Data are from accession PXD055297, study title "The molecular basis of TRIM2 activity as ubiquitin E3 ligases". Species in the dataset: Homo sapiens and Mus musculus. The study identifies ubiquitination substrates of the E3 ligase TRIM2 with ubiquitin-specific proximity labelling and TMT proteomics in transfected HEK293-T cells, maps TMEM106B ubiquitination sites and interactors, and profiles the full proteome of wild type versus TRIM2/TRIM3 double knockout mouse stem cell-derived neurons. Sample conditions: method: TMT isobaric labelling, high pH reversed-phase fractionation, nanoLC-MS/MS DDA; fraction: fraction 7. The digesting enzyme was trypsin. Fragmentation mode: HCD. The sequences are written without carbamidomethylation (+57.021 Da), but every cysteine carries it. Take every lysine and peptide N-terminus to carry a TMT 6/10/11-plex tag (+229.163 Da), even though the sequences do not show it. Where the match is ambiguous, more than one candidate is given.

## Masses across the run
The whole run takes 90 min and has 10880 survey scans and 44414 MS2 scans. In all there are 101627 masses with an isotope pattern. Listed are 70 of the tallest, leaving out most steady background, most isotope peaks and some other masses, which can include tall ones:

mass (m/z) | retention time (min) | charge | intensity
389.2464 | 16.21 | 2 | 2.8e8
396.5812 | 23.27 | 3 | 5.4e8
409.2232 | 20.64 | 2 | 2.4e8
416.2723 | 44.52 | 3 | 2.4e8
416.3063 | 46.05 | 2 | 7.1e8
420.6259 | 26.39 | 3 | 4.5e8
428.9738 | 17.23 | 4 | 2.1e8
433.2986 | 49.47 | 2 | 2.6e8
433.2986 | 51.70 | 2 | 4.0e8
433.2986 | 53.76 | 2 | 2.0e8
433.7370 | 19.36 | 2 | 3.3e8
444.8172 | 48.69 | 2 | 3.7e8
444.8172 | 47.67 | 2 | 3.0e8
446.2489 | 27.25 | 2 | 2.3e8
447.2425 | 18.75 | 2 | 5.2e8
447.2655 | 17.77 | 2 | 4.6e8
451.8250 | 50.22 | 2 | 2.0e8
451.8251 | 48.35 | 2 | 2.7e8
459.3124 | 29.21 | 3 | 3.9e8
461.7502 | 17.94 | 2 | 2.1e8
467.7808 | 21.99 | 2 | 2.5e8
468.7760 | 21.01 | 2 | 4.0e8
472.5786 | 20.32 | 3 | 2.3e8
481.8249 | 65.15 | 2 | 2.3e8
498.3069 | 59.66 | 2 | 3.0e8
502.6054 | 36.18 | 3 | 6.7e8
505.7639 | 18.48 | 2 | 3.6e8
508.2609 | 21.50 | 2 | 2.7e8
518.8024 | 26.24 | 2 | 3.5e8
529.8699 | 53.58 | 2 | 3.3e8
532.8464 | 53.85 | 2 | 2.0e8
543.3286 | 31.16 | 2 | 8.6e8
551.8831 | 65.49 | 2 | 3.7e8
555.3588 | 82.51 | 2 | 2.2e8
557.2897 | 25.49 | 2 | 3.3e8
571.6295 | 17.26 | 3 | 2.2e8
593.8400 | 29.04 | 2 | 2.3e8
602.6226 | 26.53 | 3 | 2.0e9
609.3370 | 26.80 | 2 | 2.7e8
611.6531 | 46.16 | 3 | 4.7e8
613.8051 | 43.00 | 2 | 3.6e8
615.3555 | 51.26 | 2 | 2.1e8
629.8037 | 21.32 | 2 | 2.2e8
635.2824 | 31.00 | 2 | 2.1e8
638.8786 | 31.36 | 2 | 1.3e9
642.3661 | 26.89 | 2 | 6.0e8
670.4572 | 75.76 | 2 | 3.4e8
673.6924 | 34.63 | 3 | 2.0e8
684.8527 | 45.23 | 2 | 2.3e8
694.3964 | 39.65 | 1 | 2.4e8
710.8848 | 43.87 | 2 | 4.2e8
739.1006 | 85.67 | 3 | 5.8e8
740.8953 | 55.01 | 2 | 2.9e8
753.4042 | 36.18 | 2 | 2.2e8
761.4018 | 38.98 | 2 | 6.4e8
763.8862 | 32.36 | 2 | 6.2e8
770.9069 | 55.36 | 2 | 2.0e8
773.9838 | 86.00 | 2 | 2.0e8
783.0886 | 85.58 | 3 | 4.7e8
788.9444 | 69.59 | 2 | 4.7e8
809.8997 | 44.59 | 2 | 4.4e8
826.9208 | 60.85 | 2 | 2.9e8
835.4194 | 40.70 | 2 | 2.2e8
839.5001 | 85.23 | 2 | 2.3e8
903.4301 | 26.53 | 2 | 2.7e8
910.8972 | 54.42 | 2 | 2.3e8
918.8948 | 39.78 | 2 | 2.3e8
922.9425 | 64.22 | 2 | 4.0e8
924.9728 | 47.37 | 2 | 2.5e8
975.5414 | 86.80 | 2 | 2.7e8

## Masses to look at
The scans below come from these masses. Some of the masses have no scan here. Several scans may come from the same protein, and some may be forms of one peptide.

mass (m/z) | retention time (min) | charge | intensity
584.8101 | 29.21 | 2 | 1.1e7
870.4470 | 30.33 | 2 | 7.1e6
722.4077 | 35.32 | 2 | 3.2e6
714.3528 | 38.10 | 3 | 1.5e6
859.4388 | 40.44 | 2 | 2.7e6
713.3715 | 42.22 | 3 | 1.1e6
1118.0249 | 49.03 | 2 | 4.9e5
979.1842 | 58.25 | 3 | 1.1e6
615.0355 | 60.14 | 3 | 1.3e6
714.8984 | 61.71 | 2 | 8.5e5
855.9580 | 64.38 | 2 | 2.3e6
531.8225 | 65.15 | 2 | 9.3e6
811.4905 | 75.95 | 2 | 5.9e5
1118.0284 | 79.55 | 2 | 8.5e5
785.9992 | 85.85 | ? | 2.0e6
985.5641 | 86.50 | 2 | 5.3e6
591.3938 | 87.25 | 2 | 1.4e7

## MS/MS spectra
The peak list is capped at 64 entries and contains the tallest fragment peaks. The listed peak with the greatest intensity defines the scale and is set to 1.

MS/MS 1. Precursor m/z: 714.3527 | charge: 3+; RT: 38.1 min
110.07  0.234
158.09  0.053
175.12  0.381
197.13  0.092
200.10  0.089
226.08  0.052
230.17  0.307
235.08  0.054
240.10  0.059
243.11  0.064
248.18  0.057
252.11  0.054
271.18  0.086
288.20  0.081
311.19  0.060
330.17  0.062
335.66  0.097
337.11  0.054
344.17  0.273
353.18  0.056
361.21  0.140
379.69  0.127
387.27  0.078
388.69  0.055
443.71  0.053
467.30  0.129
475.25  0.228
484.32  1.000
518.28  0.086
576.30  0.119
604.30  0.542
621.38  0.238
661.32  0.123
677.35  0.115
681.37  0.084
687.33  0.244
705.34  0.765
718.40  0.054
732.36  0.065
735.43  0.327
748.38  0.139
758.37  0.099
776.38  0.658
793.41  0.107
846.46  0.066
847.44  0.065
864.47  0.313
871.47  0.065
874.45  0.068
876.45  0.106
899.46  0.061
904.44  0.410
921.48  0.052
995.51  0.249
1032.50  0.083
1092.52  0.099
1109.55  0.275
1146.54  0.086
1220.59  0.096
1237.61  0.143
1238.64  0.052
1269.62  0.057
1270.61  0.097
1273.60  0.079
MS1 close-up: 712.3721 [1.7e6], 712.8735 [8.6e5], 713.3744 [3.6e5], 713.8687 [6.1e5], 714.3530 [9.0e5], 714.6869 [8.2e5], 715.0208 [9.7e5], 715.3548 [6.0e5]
Identified fragments:
mz,ion
110.07,imm. H
158.09,y1-17
175.12,y1
197.13,internal PV
200.10,internal AQ
230.17,cleaved tag
243.11,internal QN
252.11,internal NH
271.18,y2-17
288.20,y2
311.19,y5^2+
361.21,b1
387.27,y3
467.30,y4-17
475.25,b2
484.32,y4
576.30,a3
604.30,b3
621.38,y5
677.35,a4
687.33,b4-18
705.34,b4
718.40,y6-17
735.43,y6
748.38,a5
758.37,b5-18
776.38,b5
846.46,y7-18
847.44,y7-17
864.47,y7
876.45,a6
904.44,b6
995.51,y8
1032.50,b7
1092.52,y9-17
1109.55,y9
1146.54,b8
1220.59,y10-17
1237.61,y10
ID: MNETAQQNMENHPVIR, probability 99%
Source protein: Cleavage stimulation factor subunit 1 (Cstf1, Q99LC2)

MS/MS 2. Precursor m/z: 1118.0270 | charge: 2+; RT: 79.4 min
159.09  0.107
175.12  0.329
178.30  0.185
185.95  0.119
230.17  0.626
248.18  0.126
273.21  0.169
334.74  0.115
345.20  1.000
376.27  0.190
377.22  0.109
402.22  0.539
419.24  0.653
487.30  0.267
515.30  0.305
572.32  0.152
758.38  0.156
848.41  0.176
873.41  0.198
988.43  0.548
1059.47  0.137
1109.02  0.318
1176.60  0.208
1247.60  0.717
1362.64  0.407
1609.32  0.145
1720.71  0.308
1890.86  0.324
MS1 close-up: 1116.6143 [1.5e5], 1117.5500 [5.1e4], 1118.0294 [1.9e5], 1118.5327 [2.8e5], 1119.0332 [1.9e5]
Identified fragments:
mz,ion
159.09,imm. W
175.12,y1
230.17,cleaved tag
345.20,b1
402.22,b2
419.24,y3
487.30,a3
515.30,b3
572.32,b4
758.38,b6
848.41,y6
873.41,b7
988.43,b8
1059.47,b9
1109.02,p-18^2+
1176.60,y10
1247.60,y11
1362.64,y12
1890.86,y18
ID: N[Deamidated]GLGGEDDAAGSLWNEPFR, probability 99%
Source protein: Non-lysosomal glucosylceramidase (Gba2, Q69ZF3)

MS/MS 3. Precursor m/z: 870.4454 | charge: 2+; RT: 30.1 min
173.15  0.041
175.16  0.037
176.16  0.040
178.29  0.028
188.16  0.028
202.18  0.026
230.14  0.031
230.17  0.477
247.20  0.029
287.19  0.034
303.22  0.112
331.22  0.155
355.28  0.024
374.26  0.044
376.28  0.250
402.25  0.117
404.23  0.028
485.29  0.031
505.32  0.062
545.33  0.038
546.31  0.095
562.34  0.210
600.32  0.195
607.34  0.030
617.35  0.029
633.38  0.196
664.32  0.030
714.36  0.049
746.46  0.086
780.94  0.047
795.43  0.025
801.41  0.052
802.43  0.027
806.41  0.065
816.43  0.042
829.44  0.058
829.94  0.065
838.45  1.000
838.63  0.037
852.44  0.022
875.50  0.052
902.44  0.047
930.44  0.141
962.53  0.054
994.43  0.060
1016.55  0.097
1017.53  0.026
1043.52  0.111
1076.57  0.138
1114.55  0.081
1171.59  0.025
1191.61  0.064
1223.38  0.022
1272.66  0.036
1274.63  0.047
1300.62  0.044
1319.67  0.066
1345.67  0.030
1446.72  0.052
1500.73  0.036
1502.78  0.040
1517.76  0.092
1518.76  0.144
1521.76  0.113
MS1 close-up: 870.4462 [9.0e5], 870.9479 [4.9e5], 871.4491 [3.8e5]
Identified fragments:
mz,ion
230.17,cleaved tag
303.22,a1
331.22,b1
374.26,a2
376.28,y1
402.25,b2
485.29,b3-64
505.32,y2
562.34,y3
600.32,b4-64
633.38,y4
664.32,b4
714.36,b5-64
746.46,y5
838.45,p-64^2+
875.50,y6
930.44,b7-64
962.53,y7
994.43,b7
1043.52,b8-64
1076.57,y8
1114.55,b9-64
1191.61,y9
1274.63,y10-64
1300.62,b11-64
1345.67,y11-64
ID: TAM[Oxidation]DNSEIAGEK, probability 99%
Source protein: MICOS complex subunit Mic60 (Immt, Q8CAQ8)

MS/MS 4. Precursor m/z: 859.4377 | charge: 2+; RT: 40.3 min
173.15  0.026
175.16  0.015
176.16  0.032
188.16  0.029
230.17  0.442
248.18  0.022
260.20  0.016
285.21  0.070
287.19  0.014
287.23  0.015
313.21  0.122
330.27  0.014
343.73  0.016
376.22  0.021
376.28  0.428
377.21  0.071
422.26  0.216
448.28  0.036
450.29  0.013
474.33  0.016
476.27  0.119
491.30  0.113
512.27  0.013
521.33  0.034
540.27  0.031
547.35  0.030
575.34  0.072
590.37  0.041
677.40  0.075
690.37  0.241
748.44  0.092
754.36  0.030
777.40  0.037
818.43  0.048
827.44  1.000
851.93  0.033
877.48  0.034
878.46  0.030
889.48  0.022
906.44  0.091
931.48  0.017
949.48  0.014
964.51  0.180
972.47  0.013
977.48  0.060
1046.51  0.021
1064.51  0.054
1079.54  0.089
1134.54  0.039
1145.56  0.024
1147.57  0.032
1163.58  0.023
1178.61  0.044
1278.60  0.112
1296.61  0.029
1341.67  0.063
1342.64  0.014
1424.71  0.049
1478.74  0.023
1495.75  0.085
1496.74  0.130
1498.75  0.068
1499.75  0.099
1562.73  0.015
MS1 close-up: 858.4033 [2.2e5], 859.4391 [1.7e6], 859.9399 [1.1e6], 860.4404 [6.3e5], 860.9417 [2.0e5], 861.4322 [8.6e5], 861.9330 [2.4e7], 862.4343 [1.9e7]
Identified fragments:
mz,ion
230.17,cleaved tag
376.28,y1
377.21,b1
476.27,b2-64
491.30,y2
512.27,a2
540.27,b2
575.34,b3-64
590.37,y3
677.40,y4
690.37,b4-64
748.44,y5
754.36,b4
777.40,b5-64
827.44,p-64^2+
877.48,y6
906.44,b6-64
964.51,y7
977.48,b7-64
1064.51,b8-64
1079.54,y8
1163.58,b9-64
1178.61,y9
1278.60,b10-64
1341.67,y10
ID: M[Oxidation]YVDSEASVDK, probability 99%
Source protein: Delta-1-pyrroline-5-carboxylate synthase (Aldh18a1, Q9Z110)

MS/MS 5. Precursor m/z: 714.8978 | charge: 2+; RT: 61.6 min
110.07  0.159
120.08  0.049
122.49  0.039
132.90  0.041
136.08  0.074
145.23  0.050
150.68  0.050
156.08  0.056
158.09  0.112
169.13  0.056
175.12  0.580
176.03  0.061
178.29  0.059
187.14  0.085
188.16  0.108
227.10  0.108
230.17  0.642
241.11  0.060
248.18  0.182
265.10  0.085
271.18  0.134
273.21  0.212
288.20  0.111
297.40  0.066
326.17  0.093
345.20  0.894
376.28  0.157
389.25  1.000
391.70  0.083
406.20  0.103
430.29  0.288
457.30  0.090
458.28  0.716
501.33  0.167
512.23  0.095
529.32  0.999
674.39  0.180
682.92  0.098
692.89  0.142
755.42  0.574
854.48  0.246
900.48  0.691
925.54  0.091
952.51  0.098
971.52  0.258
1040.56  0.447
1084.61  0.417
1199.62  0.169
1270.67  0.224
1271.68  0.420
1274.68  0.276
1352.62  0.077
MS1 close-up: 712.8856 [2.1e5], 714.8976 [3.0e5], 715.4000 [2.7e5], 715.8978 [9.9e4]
Identified fragments:
mz,ion
158.09,y1-17
175.12,y1
227.10,internal PE
230.17,cleaved tag
271.18,y2-17
288.20,y2
326.17,internal PEV
345.20,b1
389.25,y3
430.29,a2
458.28,b2
501.33,a3
529.32,b3
674.39,y6
755.42,b5
854.48,b6
900.48,y8
971.52,y9
1040.56,b8
1084.61,y10
ID: DLAPEVADTLR, probability 99%
Source protein: DNA-directed RNA polymerase I subunit RPA2 (Polr1b, P70700)

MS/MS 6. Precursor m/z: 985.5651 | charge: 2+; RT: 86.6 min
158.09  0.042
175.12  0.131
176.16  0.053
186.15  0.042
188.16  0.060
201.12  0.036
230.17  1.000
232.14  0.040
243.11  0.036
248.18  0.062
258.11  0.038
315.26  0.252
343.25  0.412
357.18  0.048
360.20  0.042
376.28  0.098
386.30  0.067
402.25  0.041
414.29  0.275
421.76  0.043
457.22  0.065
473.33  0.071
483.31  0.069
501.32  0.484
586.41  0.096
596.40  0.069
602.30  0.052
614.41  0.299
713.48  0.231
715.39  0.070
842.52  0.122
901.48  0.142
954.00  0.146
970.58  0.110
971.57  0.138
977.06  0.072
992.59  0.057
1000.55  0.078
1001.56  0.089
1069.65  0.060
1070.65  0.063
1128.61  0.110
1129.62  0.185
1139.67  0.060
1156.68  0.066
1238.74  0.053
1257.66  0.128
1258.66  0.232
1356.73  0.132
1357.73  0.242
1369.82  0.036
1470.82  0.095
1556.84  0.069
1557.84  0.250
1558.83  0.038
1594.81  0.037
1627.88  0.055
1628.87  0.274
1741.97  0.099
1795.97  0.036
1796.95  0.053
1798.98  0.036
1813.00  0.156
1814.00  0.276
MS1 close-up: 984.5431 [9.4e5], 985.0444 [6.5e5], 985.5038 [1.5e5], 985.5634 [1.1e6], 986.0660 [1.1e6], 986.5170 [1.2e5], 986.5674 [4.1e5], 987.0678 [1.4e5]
Identified fragments:
mz,ion
158.09,y1-17
175.12,y1
230.17,cleaved tag
232.14,y2
243.11,internal QN
258.11,internal EQ
315.26,a1
343.25,b1
357.18,internal VEQ
360.20,y3
386.30,a2
414.29,b2
457.22,y4-17
473.33,a3
483.31,b3-18
501.32,b3
586.41,a4
596.40,b4-18
602.30,y5
614.41,b4
713.48,b5
715.39,y6
842.52,b6
901.48,y8
970.58,b7
977.06,p-17^2+
1000.55,y9
1001.56,y9 iso1
1069.65,b8
1070.65,b8 iso1
1128.61,y10
1156.68,b9
1257.66,y11
1356.73,y12
1556.84,y14
1627.88,y15
ID: LASIVEQVSVLQNQGR, probability 99%
Source protein: Delta-1-pyrroline-5-carboxylate synthase (Aldh18a1, Q9Z110)

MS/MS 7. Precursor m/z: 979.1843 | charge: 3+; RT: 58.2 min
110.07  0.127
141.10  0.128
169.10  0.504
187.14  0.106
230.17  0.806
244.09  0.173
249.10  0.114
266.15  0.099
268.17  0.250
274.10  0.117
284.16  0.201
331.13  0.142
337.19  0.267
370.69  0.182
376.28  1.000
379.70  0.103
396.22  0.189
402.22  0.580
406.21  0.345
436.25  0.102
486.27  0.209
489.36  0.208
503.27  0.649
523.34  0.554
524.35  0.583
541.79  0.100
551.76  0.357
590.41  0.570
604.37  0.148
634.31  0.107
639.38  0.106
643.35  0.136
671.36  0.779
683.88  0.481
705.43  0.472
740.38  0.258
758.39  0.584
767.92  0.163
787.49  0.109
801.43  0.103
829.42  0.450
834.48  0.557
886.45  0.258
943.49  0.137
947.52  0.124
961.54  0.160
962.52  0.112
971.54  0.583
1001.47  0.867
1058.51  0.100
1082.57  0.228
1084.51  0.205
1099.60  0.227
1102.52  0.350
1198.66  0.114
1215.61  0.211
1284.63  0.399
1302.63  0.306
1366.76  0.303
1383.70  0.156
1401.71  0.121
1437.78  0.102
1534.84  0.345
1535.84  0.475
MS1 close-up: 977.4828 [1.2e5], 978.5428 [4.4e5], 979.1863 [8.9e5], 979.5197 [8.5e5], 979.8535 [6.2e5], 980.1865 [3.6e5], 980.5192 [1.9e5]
Identified fragments:
mz,ion
110.07,imm. H
141.10,internal PA-28
169.10,internal PA
230.17,cleaved tag
244.09,internal AGD
266.15,internal PAP
268.17,internal VPA
274.10,internal GDT
284.16,internal SVP
331.13,internal SAGD
337.19,internal PAPA
376.28,y1
396.22,internal PAVQ
402.22,b2
436.25,internal PAPAV
486.27,y6^2+
489.36,y2
503.27,b3
541.79,y7-17^2+
590.41,y3
671.36,b5
683.88,y10^2+
705.43,y4
740.38,b6-18
758.39,b6
767.92,y12^2+
801.43,a7
829.42,b7
834.48,y5
886.45,b8
971.54,y6
1001.47,b9
1082.57,y7-17
1084.51,b10-18
1099.60,y7
1102.52,b10
1198.66,y8
1215.61,b11
1284.63,b12-18
1302.63,b12
1366.76,y10
1383.70,b13-18
1401.71,b13
1437.78,y11
1534.84,y12
1535.84,y12 iso1
ID: GDTPASAGDTLSVPAPAVQHEDTIK, probability 99%
Source protein: a variant or close relative of MICOS complex subunit Mic60 (Immt, Q8CAQ8)

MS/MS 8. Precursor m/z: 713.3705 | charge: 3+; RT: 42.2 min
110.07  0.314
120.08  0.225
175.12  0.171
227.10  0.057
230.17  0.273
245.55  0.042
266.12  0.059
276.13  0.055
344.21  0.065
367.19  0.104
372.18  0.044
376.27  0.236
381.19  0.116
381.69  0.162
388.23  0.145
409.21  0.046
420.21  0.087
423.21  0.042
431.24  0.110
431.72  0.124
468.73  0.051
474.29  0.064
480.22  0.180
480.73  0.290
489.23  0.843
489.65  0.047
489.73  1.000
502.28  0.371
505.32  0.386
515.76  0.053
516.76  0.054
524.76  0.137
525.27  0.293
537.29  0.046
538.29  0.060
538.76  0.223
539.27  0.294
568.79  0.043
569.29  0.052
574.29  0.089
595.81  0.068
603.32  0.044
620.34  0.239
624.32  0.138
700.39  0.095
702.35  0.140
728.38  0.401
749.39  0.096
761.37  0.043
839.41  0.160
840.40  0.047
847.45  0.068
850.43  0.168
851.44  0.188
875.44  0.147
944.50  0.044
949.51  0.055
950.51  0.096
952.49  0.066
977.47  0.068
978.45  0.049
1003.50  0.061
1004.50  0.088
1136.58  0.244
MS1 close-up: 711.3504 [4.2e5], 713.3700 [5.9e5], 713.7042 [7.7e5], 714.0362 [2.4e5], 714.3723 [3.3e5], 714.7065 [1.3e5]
Identified fragments:
mz,ion
110.07,imm. H
230.17,cleaved tag
372.18,b5-18^2+
376.27,y1
381.19,b5^2+
431.72,b6^2+
480.22,b7-18^2+
489.23,b7^2+
489.73,b7^2+ iso1
505.32,y2
537.29,b3
538.76,b8^2+
539.27,b8^2+ iso1
603.32,y3-17
620.34,y3
624.32,b4
749.39,y4
761.37,b5
850.43,y5
949.51,y6
ID: YGSSHTDVIVTEN[Deamidated]EK, probability 99%
Source protein: Delta-1-pyrroline-5-carboxylate synthase (Aldh18a1, Q9Z110)

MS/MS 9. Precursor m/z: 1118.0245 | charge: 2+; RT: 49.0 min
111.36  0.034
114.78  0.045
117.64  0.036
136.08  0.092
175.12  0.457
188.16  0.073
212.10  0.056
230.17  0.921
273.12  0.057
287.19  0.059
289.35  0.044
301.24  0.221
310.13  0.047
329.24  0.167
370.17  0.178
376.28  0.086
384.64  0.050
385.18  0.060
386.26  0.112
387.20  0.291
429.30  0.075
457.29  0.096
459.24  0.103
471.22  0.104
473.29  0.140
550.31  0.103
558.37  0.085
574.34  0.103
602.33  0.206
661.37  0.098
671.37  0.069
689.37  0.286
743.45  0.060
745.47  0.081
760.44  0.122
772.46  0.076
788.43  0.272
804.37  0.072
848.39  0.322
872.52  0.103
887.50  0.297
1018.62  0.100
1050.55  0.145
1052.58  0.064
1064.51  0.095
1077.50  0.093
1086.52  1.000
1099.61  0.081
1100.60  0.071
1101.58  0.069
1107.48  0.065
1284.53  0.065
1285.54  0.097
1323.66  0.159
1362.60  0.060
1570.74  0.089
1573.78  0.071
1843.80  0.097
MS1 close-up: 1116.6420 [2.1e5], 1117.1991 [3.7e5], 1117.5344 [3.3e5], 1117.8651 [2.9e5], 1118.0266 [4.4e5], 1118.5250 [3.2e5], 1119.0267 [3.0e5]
Identified fragments:
mz,ion
136.08,imm. Y
175.12,y1
230.17,cleaved tag
273.12,y2-17
301.24,a1
329.24,b1
370.17,y3-17
386.26,b2
387.20,y3
471.22,y4-17
473.29,b3
574.34,a4
602.33,b4
689.37,b5
760.44,a6
788.43,b6
848.39,y7-64
887.50,b7
1323.66,b11
ID: VGSESVVYTGDYNM[Oxidation]TPDR, probability 99%
Source protein: Integrator complex subunit 11 (Ints11, Q9CWS4)

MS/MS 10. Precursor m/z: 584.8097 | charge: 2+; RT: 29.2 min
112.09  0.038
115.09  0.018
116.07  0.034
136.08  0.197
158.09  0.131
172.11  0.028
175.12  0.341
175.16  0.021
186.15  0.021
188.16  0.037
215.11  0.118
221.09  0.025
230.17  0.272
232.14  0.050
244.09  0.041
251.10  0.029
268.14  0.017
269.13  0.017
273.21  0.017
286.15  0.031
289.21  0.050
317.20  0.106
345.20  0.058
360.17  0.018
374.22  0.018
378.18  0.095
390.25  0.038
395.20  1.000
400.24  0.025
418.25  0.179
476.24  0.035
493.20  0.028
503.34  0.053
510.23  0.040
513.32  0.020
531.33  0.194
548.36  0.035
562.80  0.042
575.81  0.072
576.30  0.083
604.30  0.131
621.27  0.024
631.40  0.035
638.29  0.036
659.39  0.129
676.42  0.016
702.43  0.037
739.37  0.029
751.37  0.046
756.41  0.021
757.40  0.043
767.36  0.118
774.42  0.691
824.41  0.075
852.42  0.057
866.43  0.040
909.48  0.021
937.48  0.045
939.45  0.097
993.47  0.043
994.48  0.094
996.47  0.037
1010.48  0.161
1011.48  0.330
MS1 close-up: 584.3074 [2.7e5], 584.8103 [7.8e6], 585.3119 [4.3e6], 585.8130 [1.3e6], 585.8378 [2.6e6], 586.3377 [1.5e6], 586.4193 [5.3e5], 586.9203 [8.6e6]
Identified fragments:
mz,ion
112.09,imm. R-17
136.08,imm. Y
158.09,y1-17
175.12,y1
215.11,y2-17
221.09,internal YG
230.17,cleaved tag
232.14,y2
244.09,internal QD
289.21,a1
317.20,b1
378.18,y3-17
390.25,a2
395.20,y3
400.24,b2-18
418.25,b2
493.20,y4-17
503.34,a3
510.23,y4
513.32,b3-18
531.33,b3
575.81,p-18^2+
576.30,p-17^2+
621.27,y5-17
631.40,a4
638.29,y5
659.39,b4
751.37,y6
756.41,b5-18
757.40,b5-17
774.42,b5
852.42,y7
909.48,a6
937.48,b6
ID: STLQDYGR, probability 99%
Source protein: Non-lysosomal glucosylceramidase (Gba2, Q69ZF3)

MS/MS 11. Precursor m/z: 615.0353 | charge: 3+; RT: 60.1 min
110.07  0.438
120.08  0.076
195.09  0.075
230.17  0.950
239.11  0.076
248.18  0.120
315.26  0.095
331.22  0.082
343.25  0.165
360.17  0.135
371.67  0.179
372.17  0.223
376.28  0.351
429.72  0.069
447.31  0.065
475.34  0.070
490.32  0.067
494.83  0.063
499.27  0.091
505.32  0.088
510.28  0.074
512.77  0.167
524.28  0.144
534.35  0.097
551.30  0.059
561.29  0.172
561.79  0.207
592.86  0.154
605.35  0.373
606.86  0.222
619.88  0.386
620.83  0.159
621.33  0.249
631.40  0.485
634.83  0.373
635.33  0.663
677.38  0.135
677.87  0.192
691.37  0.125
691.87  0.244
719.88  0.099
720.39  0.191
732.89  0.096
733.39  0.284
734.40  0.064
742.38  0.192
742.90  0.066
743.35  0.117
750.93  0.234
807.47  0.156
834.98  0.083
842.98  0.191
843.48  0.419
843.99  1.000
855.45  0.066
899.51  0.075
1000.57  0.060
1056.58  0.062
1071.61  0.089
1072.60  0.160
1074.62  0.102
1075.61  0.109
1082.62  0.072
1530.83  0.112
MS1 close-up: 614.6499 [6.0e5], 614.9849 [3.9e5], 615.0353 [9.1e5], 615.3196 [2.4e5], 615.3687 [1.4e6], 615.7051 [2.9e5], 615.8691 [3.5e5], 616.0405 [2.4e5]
Identified fragments:
mz,ion
120.08,imm. F
230.17,cleaved tag
315.26,a1
343.25,b1
376.28,y1
447.31,y2
490.32,b2
494.83,y5^2+
534.35,y3
605.35,b3
606.86,b6^2+
619.88,y7^2+
631.40,y4
750.93,y9^2+
855.45,b5
ID: LFDYSKPSAK, probability 99%
Source protein: Cleavage stimulation factor subunit 1 (Cstf1, Q99LC2)

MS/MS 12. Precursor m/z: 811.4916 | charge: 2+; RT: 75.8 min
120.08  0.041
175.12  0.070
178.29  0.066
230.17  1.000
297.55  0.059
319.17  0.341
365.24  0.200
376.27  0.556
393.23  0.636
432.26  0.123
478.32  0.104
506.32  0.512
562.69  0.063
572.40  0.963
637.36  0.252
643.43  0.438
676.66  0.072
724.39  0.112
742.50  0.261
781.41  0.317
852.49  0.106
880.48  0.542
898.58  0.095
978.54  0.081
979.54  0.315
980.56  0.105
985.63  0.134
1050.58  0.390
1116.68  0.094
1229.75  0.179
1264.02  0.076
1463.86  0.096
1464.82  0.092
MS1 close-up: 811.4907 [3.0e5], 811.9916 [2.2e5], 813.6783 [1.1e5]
Identified fragments:
mz,ion
230.17,cleaved tag
365.24,a1
376.27,y1
393.23,b1
478.32,a2
506.32,b2
572.40,y3
637.36,b3
643.43,y4
724.39,b4
742.50,y5
781.41,b5
880.48,b6
898.58,y7
979.54,b7
985.63,y8
1050.58,b8
1229.75,y10
ID: YLMSGVVAPVK, probability 99%
Source protein: Non-lysosomal glucosylceramidase (Gba2, Q69ZF3)

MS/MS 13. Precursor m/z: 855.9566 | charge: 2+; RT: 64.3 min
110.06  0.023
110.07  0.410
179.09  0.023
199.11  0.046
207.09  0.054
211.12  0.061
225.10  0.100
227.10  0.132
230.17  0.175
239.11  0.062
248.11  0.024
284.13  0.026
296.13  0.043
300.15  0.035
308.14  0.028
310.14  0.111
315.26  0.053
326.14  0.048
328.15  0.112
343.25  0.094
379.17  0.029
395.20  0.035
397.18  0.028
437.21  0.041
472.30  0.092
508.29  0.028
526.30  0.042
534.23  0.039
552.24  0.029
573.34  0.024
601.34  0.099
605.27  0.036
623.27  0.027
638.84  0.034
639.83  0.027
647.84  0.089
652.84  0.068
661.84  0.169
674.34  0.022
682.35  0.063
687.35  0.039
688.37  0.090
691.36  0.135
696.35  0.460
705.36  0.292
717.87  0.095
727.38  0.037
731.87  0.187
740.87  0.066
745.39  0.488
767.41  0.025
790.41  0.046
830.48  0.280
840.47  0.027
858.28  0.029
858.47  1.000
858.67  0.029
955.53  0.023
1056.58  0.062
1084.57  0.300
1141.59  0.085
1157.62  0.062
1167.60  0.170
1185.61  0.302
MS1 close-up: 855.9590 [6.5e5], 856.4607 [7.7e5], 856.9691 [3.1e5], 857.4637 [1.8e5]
Identified fragments:
mz,ion
110.07,imm. H
199.11,internal PE-28
207.09,internal HS-18
211.12,internal TH-28
225.10,internal HS
227.10,internal PE
230.17,cleaved tag
239.11,internal TH
296.13,internal HSA
308.14,internal THS-18
310.14,internal PET-18
315.26,a1
326.14,internal THS
328.15,internal PET
343.25,b1
395.20,internal HSAV
397.18,internal THSA
472.30,b2
508.29,y5-18
526.30,y5
552.24,internal PETHS
573.34,a3
601.34,b3
623.27,internal PETHSA
652.84,b10-18^2+
661.84,b10^2+
688.37,b4
696.35,b11-18^2+
705.36,b11^2+
727.38,b5-18
731.87,b12-18^2+
740.87,b12^2+
745.39,b5
790.41,b13^2+
830.48,a6
840.47,b6-18
858.47,b6
955.53,b7
1056.58,a8
1084.57,b8
1157.62,a9
1167.60,b9-18
1185.61,b9
ID: LEESGLPETHSAVL, probability 99%
Source protein: Solute carrier family 35 member F2 (Slc35f2, Q7TML3)

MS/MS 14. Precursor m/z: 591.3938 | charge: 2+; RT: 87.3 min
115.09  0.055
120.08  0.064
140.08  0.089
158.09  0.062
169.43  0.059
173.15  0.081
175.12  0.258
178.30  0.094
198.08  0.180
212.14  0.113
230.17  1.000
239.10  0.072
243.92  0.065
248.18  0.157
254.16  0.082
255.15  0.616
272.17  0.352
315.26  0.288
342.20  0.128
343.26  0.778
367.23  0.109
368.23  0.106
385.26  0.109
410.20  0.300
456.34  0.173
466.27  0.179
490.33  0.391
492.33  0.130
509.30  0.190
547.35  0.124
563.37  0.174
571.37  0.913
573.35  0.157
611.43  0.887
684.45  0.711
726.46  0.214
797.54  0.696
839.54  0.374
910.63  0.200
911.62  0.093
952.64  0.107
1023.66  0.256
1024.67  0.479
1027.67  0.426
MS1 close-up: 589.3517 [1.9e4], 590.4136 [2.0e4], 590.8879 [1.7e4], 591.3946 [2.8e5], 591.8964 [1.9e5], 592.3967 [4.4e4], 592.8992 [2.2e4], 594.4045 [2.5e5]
Identified fragments:
mz,ion
158.09,y1-17
175.12,y1
230.17,cleaved tag
254.16,y2-18
255.15,y2-17
272.17,y2
315.26,a1
343.26,b1
368.23,y3-17
385.26,y3
456.34,b2
571.37,b3
611.43,y5
684.45,b4
726.46,y6
797.54,b5
839.54,y7
910.63,b6
ID: IIDLIIPR, probability 99%
Source protein: Delta-1-pyrroline-5-carboxylate synthase (Aldh18a1, Q9Z110)

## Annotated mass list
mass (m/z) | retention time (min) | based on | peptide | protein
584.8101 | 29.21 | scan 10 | STLQDYGR | Gba2
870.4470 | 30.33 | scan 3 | TAM[Oxidation]DNSEIAGEK | Immt
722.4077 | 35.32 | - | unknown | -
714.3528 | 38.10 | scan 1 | MNETAQQNMENHPVIR | Cstf1
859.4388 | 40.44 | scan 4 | M[Oxidation]YVDSEASVDK | Aldh18a1
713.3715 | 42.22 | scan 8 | YGSSHTDVIVTEN[Deamidated]EK | Aldh18a1
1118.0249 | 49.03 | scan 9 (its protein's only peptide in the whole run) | VGSESVVYTGDYNM[Oxidation]TPDR | Ints11 (rests on one peptide)
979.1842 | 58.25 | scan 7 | GDTPASAGDTLSVPAPAVQHEDTIK | a variant or close relative of Immt
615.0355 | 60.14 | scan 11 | LFDYSKPSAK | Cstf1
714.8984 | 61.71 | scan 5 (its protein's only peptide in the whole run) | DLAPEVADTLR | Polr1b (rests on one peptide)
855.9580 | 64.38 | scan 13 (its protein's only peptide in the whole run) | LEESGLPETHSAVL | Slc35f2 (rests on one peptide)
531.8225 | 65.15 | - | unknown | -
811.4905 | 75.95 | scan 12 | YLMSGVVAPVK | Gba2
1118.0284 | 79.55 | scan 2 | N[Deamidated]GLGGEDDAAGSLWNEPFR | Gba2
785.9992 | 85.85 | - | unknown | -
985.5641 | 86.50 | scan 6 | LASIVEQVSVLQNQGR | Aldh18a1
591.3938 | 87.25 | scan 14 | IIDLIIPR | Aldh18a1

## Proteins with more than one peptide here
- Scans 1 and 11: 2 peptides of Cleavage stimulation factor subunit 1 (Cstf1, Q99LC2). These scans cover residues 152-167 and 199-208 of its 431 residues.
- Scans 2, 10 and 12: 3 peptides of Non-lysosomal glucosylceramidase (Gba2, Q69ZF3). These scans cover residues 284-302, 506-513 and 567-577 of its 918 residues.
- Scans 3 and 7: 2 peptides of MICOS complex subunit Mic60 (Immt, Q8CAQ8) or of its close relatives.
- Scans 4, 6, 8 and 14: 4 peptides of Delta-1-pyrroline-5-carboxylate synthase (Aldh18a1, Q9Z110). These scans cover residues 95-110, 551-558, 586-596 and 691-705 of its 795 residues.